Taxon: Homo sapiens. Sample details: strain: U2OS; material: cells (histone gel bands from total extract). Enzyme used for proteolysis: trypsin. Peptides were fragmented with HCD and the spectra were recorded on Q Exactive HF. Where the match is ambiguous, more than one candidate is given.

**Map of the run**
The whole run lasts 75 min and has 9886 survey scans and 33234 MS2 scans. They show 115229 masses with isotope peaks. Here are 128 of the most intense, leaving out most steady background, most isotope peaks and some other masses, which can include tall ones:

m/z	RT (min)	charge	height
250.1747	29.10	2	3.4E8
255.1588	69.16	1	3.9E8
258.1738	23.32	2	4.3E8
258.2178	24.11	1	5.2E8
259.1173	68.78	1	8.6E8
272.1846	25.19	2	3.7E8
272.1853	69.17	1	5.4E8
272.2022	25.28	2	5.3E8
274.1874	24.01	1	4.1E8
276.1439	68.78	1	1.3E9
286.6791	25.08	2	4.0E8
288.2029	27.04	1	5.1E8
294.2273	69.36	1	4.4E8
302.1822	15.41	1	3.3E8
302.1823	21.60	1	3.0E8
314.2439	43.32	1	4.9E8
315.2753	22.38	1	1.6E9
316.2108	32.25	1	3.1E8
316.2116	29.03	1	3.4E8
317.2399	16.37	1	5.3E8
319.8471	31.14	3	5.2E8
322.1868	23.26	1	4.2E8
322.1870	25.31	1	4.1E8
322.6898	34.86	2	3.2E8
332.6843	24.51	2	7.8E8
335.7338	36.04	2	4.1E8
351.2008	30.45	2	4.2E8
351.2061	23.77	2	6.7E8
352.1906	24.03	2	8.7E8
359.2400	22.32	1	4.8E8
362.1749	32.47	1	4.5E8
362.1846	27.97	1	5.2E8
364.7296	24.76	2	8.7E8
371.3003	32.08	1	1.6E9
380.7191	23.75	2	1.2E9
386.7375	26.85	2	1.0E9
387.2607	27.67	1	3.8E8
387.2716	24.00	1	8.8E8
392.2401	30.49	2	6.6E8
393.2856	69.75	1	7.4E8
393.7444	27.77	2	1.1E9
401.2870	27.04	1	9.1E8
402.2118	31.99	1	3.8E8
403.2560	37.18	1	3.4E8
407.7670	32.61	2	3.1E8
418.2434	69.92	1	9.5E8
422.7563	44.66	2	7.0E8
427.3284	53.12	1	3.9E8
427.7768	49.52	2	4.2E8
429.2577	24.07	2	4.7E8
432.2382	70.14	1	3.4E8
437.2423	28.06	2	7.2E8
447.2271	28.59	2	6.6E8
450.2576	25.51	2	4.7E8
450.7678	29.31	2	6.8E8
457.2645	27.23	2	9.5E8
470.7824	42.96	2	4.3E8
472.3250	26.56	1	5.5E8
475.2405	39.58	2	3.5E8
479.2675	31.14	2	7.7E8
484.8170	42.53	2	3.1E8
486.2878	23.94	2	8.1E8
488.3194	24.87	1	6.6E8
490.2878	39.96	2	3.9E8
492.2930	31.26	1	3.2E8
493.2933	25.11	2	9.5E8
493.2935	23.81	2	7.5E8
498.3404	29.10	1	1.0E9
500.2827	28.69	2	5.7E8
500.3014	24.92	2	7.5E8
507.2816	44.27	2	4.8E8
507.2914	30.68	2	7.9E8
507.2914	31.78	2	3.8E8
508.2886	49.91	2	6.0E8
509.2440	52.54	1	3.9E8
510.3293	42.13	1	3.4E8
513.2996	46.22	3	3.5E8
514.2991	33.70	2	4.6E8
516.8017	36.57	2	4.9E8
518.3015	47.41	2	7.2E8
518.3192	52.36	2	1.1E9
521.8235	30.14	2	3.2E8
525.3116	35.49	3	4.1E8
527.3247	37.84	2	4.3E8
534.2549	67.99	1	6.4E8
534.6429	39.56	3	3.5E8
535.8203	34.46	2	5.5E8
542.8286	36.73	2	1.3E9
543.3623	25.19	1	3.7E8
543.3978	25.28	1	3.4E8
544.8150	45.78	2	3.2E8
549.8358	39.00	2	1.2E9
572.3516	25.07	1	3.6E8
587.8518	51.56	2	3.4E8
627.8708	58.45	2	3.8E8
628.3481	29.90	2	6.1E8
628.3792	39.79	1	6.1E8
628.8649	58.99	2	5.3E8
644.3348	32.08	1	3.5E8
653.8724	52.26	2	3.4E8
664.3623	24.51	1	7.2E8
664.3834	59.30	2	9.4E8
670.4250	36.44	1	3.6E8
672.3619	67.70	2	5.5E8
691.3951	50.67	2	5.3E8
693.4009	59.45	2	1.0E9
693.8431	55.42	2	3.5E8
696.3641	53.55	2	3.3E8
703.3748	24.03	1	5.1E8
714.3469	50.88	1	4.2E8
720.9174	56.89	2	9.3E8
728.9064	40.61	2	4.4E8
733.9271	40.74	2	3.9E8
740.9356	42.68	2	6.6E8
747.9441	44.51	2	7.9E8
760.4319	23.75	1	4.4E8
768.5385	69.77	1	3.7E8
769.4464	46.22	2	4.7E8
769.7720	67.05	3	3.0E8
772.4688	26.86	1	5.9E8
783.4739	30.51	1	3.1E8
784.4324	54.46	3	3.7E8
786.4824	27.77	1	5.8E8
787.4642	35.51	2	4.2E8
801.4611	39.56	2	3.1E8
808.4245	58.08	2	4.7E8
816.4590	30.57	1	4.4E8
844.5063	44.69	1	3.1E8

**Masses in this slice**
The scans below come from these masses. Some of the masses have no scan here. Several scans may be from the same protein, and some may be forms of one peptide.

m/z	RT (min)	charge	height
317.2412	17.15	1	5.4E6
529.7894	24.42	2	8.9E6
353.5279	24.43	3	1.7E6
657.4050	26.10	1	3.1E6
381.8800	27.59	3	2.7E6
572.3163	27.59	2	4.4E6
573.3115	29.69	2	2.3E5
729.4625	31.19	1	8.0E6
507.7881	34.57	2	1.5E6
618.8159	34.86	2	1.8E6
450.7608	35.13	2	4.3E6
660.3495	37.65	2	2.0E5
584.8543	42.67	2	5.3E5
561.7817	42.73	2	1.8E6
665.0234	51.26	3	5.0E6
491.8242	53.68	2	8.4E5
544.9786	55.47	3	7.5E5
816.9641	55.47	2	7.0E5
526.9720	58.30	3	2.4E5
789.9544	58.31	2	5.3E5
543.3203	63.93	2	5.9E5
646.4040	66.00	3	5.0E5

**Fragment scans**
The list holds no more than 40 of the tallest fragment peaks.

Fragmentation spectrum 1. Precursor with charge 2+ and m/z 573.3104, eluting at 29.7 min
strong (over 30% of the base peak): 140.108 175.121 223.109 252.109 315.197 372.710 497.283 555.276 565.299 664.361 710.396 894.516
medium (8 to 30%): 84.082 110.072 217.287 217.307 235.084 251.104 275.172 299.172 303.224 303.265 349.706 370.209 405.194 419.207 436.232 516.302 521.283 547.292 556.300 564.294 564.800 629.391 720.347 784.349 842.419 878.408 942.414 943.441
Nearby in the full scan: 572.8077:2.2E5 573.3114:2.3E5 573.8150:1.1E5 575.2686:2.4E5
Possible peptides:
- NHK(+56.03)GGVPPQR [possible]
From: Small ribosomal subunit protein mS40 (MRPS18B, Q9Y676), if the peptide is right
Fragment assignments: 710.396 y(7), 175.121 y(1), 497.283 y(4), 252.109 b(2), 894.516 y(8), 565.299 prec-NH3(2+) 13C, 299.172 internal K(+56.03)GG, 564.800 prec-NH3(2+), 436.232 b(3), 235.084 b(2)-NH3, 110.072 Imm-H, 419.207 b(3)-NH3

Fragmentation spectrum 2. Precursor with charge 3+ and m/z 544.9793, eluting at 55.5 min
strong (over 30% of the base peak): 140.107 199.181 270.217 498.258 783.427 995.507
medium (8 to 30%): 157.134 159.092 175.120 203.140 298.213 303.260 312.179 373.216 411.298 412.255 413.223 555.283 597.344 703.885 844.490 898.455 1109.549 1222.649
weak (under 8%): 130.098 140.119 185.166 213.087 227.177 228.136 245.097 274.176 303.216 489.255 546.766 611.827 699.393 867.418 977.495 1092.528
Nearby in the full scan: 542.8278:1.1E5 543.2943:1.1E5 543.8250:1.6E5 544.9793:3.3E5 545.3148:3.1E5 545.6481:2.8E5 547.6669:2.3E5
Possible peptides:
- LLK(+56.03)INPDWK(+56.03)THR [probable]
From: Protein-L-histidine N-pros-methyltransferase (METTL9, Q9H1A3)
Fragment assignments: 995.507 y(7), 783.427 y(5), 270.217 internal LK(+56.03)-CO, 199.181 a(2), 498.258 y(7)(2+), 298.213 internal LK(+56.03), 1109.549 y(8), 411.298 b(3), 175.120 y(1), 413.223 y(3), 597.344 y(4), 159.092 Imm-W, 898.455 y(6), 703.885 y(10)(2+), 1222.649 y(9), 555.283 y(8)(2+), 412.255 internal K(+56.03)IN, 312.179 y(2), 227.177 b(2), 213.087 internal PD, 611.827 y(9)(2+), 546.766 y(8)-NH3(2+), 228.136 internal IN, 977.495 y(7)-H2O, 1092.528 y(8)-NH3, 489.255 y(7)-H2O(2+)

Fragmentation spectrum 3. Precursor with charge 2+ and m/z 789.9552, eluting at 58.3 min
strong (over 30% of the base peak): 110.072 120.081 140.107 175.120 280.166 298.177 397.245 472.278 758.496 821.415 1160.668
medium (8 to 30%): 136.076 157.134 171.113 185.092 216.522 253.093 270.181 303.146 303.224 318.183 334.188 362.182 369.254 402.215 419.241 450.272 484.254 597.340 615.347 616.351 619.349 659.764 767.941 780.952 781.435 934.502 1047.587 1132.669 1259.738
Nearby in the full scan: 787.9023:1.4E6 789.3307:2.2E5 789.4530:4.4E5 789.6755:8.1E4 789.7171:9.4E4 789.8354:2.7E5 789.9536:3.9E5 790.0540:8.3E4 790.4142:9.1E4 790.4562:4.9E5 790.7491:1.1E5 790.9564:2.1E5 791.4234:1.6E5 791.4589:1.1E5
Possible peptides:
- YRTTK(+56.03)DIILPFR [probable]
From: AP-2 complex subunit mu (AP2M1, Q96CW1)
Fragment assignments: 175.120 y(1), 821.415 b(6), 758.496 y(6), 1160.668 b(9), 120.081 Imm-F, 402.215 y(3)-NH3, 419.241 y(3), 136.076 Imm-Y, 1259.738 y(10), 303.146 b(2)-NH3, 1047.587 b(8), 781.435 prec-NH3(2+), 780.952 prec-H2O(2+), 1132.669 a(9), 934.502 b(7)

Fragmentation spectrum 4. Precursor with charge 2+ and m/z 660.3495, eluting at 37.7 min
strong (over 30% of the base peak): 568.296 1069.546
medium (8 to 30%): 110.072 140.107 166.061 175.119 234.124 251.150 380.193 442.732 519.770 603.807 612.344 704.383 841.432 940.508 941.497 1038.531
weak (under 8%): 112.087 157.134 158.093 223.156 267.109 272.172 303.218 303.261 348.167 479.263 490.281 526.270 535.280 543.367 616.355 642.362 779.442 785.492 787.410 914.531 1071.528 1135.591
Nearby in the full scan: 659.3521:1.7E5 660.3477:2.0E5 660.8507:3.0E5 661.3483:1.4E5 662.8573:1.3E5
Possible peptides:
- IHEVHVK(+56.03)MDR [likely]
From: FAD-dependent oxidoreductase domain-containing protein 1 (FOXRED1, Q96CU9), if the peptide is right
Fragment assignments: 1069.546 y(8), 251.150 b(2), 603.807 y(9)(2+), 175.119 y(1), 841.432 y(6), 380.193 b(3), 940.508 y(7), 704.383 y(5), 110.072 Imm-H, 535.280 y(8)(2+), 267.109 internal HE, 223.156 a(2), 526.270 y(8)-H2O(2+), 112.087 Imm-R-NH3, 479.263 b(4), 158.093 y(1)-NH3

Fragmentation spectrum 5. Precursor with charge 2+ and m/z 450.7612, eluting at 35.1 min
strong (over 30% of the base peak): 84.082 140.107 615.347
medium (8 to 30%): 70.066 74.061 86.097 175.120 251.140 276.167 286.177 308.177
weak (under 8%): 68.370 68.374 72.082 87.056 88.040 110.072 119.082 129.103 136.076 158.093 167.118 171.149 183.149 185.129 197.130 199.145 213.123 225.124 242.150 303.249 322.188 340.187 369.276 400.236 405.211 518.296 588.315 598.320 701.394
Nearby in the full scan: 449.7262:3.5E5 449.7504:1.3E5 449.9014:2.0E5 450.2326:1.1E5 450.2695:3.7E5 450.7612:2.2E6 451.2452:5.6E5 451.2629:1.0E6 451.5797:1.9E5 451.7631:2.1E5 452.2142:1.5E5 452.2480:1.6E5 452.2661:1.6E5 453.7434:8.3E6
Possible peptides:
- TK(+56.03)PLETR [probable]
From: 3-ketodihydrosphingosine reductase (KDSR, Q06136)
Fragment assignments: 615.347 y(5), 286.177 b(2), 276.167 y(2), 74.061 a(1), 86.097 Imm-L/I, 251.140 y(4)-NH3(2+), 308.177 y(5)(2+), 70.066 Imm-P, 175.120 y(1), 598.320 y(5)-NH3, 518.296 y(4), 158.093 y(1)-NH3, 405.211 y(3), 400.236 y(6)(2+), 340.187 internal PLE

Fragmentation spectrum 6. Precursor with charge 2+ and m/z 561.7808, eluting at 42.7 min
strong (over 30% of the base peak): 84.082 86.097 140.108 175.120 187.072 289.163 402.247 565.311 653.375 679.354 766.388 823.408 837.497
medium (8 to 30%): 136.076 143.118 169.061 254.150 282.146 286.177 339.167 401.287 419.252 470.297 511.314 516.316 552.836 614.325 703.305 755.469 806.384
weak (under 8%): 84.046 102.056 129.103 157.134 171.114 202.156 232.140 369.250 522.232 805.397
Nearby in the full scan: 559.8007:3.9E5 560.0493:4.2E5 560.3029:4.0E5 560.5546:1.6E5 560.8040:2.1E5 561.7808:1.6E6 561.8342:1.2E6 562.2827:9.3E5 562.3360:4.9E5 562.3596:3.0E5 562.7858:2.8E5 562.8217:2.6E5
Possible peptides:
- EGLGSNYLGGR [confident]
From: FAD-dependent oxidoreductase domain-containing protein 1 (FOXRED1, Q96CU9)
Fragment assignments: 823.408 y(8), 86.097 Imm-L/I, 289.163 y(3), 402.247 y(4), 766.388 y(7), 175.120 y(1), 679.354 y(6), 187.072 b(2), 565.311 y(5), 282.146 b(3)-H2O, 169.061 b(2)-H2O, 339.167 b(4)-H2O, 136.076 Imm-Y, 703.305 b(7)-H2O, 143.118 internal GL-CO, 806.384 y(8)-NH3, 102.056 a(1), 232.140 y(2), 805.397 y(8)-H2O, 84.046 Imm-E-H2O, 171.114 internal GL

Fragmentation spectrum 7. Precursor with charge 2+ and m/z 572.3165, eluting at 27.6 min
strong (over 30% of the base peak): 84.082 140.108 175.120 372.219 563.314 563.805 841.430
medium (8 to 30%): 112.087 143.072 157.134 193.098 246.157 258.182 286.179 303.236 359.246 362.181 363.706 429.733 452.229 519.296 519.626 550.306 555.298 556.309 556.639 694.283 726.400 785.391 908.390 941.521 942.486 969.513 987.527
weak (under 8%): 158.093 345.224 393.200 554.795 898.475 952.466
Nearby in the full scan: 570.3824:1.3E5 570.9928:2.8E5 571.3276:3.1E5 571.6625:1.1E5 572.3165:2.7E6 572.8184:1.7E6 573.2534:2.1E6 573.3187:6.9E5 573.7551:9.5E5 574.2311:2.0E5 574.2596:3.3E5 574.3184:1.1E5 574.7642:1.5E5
Possible peptides:
- K(+56.03)TDNNRIAR [probable]
From: T-complex protein 1 subunit gamma (CCT3, P49368)
Fragment assignments: 372.219 y(6)(2+), 175.120 y(1), 563.805 prec-NH3(2+), 841.430 y(7)-NH3, 563.314 prec-H2O(2+), 969.513 b(8), 942.486 y(8)-NH3, 157.134 a(1), 941.521 a(8), 258.182 a(2), 286.179 b(2), 359.246 y(3), 429.733 y(7)(2+), 112.087 Imm-R-NH3, 785.391 b(6), 246.157 y(2), 726.400 y(6)-NH3, 363.706 y(6)-NH3(2+), 158.093 y(1)-NH3, 898.475 b(7), 393.200 b(6)(2+)

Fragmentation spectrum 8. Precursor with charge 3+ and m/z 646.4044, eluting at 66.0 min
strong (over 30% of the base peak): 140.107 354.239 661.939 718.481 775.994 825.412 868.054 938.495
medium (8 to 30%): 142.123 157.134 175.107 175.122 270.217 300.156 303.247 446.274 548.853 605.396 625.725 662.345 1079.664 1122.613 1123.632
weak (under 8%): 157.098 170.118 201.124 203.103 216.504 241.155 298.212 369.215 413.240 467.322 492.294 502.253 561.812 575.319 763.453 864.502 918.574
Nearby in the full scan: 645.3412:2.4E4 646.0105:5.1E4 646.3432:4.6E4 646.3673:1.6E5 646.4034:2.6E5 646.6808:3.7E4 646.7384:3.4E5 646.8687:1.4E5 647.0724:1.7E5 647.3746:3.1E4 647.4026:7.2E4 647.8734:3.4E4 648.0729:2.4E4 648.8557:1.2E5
Possible peptides:
- TTK(+56.03)DIILPFRVIPLVR [probable]
From: AP-2 complex subunit mu (AP2M1, Q96CW1)
Fragment assignments: 775.994 y(13)(2+), 868.054 y(14)(2+), 718.481 y(12)(2+), 661.939 y(11)(2+), 548.853 y(9)(2+), 175.122 y(1), 605.396 y(10)(2+), 300.156 internal K(+56.03)D, 175.107 a(2), 203.103 b(2), 369.215 b(3)-H2O, 413.240 internal K(+56.03)DI, 502.253 b(4), 918.574 y(15)(2+)

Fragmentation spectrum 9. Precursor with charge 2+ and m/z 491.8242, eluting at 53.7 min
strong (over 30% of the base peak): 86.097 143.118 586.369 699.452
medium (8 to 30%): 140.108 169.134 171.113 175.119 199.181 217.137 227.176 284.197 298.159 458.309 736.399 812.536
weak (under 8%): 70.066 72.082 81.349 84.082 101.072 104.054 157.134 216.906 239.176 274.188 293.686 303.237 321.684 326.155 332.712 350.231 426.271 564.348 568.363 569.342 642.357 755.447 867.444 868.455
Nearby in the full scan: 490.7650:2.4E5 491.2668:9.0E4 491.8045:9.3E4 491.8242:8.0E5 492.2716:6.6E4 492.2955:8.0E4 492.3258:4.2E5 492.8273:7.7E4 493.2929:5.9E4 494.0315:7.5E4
Possible peptides:
- GLLLQK(+56.03)VR [probable]
From: Agrin (AGRN, O00468)
Fragment assignments: 86.097 Imm-L/I, 586.369 y(4), 699.452 y(5), 143.118 a(2), 284.197 b(3), 812.536 y(6), 171.113 b(2), 199.181 internal LL-CO, 458.309 y(3), 175.119 y(1), 227.176 internal LL, 274.188 y(2), 72.082 Imm-V, 350.231 y(5)(2+), 569.342 y(4)-NH3, 101.072 Imm-Q, 293.686 y(4)(2+), 426.271 internal LQK(+56.03)

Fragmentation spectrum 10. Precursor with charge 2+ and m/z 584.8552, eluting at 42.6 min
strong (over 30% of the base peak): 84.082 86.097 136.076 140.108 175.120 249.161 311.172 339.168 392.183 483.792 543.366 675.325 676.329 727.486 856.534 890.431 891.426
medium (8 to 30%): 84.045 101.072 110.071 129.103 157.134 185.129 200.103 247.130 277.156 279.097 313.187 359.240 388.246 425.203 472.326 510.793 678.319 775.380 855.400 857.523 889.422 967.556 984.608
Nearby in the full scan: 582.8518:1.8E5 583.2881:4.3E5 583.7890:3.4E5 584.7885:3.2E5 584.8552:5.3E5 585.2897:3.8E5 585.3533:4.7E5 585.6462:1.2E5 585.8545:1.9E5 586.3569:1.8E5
Possible peptides:
- LAQEK(+56.03)ALK(+56.03)R [probable]
From: Symplekin (SYMPK, Q92797)
Fragment assignments: 86.097 Imm-L/I, 175.120 y(1), 543.366 y(4), 856.534 y(6), 483.792 y(7)-H2O(2+), 727.486 y(5), 157.134 a(2), 101.072 Imm-Q, 472.326 y(3), 359.240 y(2), 185.129 b(2), 425.203 b(4)-NH3, 967.556 y(7)-NH3, 313.187 b(3), 84.045 Imm-E-H2O

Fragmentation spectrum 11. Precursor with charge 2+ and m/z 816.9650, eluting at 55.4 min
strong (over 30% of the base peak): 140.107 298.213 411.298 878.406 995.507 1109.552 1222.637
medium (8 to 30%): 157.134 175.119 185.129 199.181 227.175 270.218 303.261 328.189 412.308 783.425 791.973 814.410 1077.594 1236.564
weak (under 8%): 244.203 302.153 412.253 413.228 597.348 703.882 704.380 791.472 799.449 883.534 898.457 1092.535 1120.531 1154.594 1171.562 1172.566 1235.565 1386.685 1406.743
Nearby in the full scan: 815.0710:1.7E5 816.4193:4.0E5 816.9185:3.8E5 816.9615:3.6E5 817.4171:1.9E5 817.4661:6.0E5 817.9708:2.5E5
Same neutral mass as scan 2, in a different charge state and at about the same time. Recurring here: scan 2's y(3), y(4), y(5), y(6), y(7), y(8), y(9) and y(10)(2+).
Possible peptides:
- LLK(+56.03)INPDWK(+56.03)THR [probable]
From: Protein-L-histidine N-pros-methyltransferase (METTL9, Q9H1A3)
Fragment assignments: 411.298 b(3), 995.507 y(7), 1109.552 y(8), 1222.637 y(9), 298.213 internal LK(+56.03), 783.425 y(5), 175.119 y(1), 270.218 internal LK(+56.03)-CO, 199.181 a(2), 227.175 b(2), 704.380 y(10)(2+) 13C, 413.228 y(3), 1092.535 y(8)-NH3, 898.457 y(6), 412.253 internal K(+56.03)IN, 597.348 y(4), 703.882 y(10)(2+)

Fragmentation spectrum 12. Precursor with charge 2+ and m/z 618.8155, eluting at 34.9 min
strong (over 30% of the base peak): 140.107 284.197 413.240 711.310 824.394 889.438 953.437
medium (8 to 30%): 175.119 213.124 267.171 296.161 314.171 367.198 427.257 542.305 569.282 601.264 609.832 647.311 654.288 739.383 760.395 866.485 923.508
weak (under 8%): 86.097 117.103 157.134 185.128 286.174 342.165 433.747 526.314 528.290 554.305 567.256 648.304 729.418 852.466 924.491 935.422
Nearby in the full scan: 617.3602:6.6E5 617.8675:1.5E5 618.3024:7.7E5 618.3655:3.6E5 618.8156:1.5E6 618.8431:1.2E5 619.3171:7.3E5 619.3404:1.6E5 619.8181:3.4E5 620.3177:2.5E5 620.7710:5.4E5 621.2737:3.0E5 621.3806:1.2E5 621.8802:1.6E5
Possible peptides:
- VK(+56.03)EIGSTM(+15.99)SGR [probable]
From: Isoform 2 of Histone deacetylase complex subunit SAP18 (SAP18, O00422-2) (or a close relative)
Fragment assignments: 953.437 y(9), 284.197 b(2), 711.310 y(7), 413.240 b(3), 889.438 y(9)-CH4SO, 824.394 y(8), 647.311 y(7)-CH4SO, 760.395 y(8)-CH4SO, 314.171 internal K(+56.03)E, 175.119 y(1), 267.171 b(2)-NH3, 296.161 internal K(+56.03)E-H2O, 654.288 y(6), 569.282 y(10)(2+), 427.257 internal K(+56.03)EI, 935.422 y(9)-H2O, 567.256 y(5), 286.174 internal K(+56.03)E-CO, 86.097 Imm-L/I

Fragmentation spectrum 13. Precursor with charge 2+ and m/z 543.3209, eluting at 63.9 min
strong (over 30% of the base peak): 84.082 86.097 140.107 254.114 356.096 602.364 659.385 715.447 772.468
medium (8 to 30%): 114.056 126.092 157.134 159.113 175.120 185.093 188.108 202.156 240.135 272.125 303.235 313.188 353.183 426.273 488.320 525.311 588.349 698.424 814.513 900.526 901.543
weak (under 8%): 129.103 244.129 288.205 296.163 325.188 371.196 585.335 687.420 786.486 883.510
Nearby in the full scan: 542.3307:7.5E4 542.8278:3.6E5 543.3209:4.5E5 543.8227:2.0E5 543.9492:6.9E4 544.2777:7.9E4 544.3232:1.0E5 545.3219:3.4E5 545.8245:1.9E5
Possible peptides:
- (+42.01)-AASVLNTVLR [confident]
From: Small ribosomal subunit protein mS40 (MRPS18B, Q9Y676)
Fragment assignments: 715.447 y(6), 254.114 b(3)-H2O, 602.364 y(5), 86.097 Imm-L/I, 185.093 b(2), 175.120 y(1), 353.183 b(4)-H2O, 814.513 y(7), 901.543 y(8), 272.125 b(3), 488.320 y(4), 698.424 y(6)-NH3, 114.056 b(1), 288.205 y(2), 371.196 b(4), 244.129 a(3), 585.335 y(5)-NH3

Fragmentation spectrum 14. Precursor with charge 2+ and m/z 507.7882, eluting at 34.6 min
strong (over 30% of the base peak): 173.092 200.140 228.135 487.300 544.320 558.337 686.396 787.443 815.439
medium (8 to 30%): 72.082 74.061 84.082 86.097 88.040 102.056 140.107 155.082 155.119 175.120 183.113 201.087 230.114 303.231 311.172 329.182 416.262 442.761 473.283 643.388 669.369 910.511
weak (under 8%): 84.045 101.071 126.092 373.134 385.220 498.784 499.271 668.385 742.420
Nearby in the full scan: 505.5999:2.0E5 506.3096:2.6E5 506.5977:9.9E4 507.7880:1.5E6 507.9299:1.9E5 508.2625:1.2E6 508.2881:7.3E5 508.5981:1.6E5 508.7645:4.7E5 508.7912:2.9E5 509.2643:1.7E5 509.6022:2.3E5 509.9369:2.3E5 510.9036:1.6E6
Possible peptides:
- NLTQAAGK(+56.03)R [probable]
From: 2-(3-amino-3-carboxypropyl)histidine synthase subunit 2 (DPH2, Q9BQC3)
Fragment assignments: 200.140 a(2), 787.443 y(7), 558.337 y(5), 686.396 y(6), 487.300 y(4), 228.135 b(2), 86.097 Imm-L/I, 175.120 y(1), 74.061 Imm-T, 416.262 y(3), 669.369 y(6)-NH3, 230.114 internal TQ, 329.182 b(3), 311.172 b(3)-H2O, 385.220 y(7)-H2O(2+), 101.071 Imm-Q, 84.045 Imm-Q-NH3, 498.784 prec-H2O(2+), 499.271 prec-NH3(2+)

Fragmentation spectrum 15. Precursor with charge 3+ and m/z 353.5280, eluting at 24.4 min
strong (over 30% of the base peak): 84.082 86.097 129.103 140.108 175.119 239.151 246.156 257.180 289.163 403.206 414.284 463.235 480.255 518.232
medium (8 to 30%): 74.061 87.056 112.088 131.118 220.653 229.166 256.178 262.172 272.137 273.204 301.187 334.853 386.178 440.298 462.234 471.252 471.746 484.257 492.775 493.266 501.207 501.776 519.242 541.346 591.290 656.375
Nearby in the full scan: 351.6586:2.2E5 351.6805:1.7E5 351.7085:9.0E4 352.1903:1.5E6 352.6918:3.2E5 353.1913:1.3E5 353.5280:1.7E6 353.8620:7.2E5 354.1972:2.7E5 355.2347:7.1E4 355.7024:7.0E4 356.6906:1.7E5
Possible peptides:
- VRK(+56.03)TDNNR [probable]
From: T-complex protein 1 subunit gamma (CCT3, P49368)
Fragment assignments: 403.206 y(3), 480.255 y(7)(2+), 518.232 y(4), 175.119 y(1), 289.163 y(2), 239.151 b(2)-NH3, 471.746 y(7)-NH3(2+), 256.178 b(2), 272.137 y(2)-NH3, 471.252 y(7)-H2O(2+), 386.178 y(3)-NH3, 440.298 b(3), 74.061 Imm-T, 112.088 Imm-R-NH3, 501.207 y(4)-NH3, 220.653 b(3)(2+), 541.346 b(4), 656.375 b(5), 262.172 b(4)-H2O(2+), 87.056 Imm-N

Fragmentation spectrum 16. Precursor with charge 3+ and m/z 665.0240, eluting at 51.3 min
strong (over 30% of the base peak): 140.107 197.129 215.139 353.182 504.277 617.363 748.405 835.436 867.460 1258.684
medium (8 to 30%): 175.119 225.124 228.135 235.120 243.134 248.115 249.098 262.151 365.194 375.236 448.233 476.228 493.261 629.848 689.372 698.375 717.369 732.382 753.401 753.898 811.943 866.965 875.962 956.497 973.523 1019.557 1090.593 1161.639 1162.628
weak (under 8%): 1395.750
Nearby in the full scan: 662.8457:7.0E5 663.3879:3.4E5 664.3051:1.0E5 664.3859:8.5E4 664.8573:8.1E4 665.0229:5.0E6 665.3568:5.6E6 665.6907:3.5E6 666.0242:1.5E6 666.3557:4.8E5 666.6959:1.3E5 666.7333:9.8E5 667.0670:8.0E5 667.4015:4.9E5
Possible peptides:
- EIQVQHPAAK(+56.03)SMIEISR [probable]
From: T-complex protein 1 subunit gamma (CCT3, P49368)
Fragment assignments: 1258.684 y(11), 215.139 a(2), 835.436 y(7), 617.363 y(5), 504.277 y(4), 353.182 b(3)-H2O, 867.460 y(15)-NH3(2+), 748.405 y(6), 629.848 y(11)(2+), 375.236 y(3), 698.375 y(12)(2+), 1090.593 y(9), 753.898 y(13)-NH3(2+), 689.372 y(12)-H2O(2+), 811.943 y(14)(2+), 225.124 b(2)-H2O, 866.965 y(15)-H2O(2+), 956.497 b(9)-H2O, 875.962 y(15)(2+), 365.194 internal VQH, 1161.639 y(10), 753.401 y(13)-H2O(2+), 1019.557 y(8), 717.369 b(6)-H2O, 243.134 b(2), 175.119 y(1), 262.151 y(2), 235.120 internal HP, 228.135 internal QV, 1395.750 y(12)

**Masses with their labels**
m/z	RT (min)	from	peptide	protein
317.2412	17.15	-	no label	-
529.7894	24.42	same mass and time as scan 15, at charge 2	VRK(+56.03)TDNNR	CCT3
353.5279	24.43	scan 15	VRK(+56.03)TDNNR	CCT3
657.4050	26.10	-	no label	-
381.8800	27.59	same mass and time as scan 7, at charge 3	K(+56.03)TDNNRIAR	CCT3
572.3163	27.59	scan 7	K(+56.03)TDNNRIAR	CCT3
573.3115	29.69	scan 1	NHK(+56.03)GGVPPQR (only a guess)	MRPS18B, if the peptide is right
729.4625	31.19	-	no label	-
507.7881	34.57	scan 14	NLTQAAGK(+56.03)R	DPH2
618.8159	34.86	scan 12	VK(+56.03)EIGSTM(+15.99)SGR	SAP18 (or a close relative)
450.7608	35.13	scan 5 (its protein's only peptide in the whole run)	TK(+56.03)PLETR	KDSR (rests on one peptide)
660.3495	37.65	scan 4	IHEVHVK(+56.03)MDR (uncertain)	FOXRED1, if the peptide is right
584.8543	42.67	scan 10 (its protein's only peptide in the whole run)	LAQEK(+56.03)ALK(+56.03)R	SYMPK (rests on one peptide)
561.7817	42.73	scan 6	EGLGSNYLGGR	FOXRED1
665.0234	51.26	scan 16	EIQVQHPAAK(+56.03)SMIEISR	CCT3
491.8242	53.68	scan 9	GLLLQK(+56.03)VR	AGRN
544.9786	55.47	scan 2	LLK(+56.03)INPDWK(+56.03)THR	METTL9
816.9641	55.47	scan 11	LLK(+56.03)INPDWK(+56.03)THR	METTL9
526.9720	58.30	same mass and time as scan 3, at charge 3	YRTTK(+56.03)DIILPFR	AP2M1
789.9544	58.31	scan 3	YRTTK(+56.03)DIILPFR	AP2M1
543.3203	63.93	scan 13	(+42.01)-AASVLNTVLR	MRPS18B
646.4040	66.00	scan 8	TTK(+56.03)DIILPFRVIPLVR	AP2M1

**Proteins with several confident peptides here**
- Scans 3 and 8: 2 peptides of AP-2 complex subunit mu (AP2M1, Q96CW1). These scans cover residues 277-294 of its 435 residues.
- Scans 7, 15 and 16: 3 peptides of T-complex protein 1 subunit gamma (CCT3, P49368). These scans cover residues 69-85 and 315-325 of its 545 residues.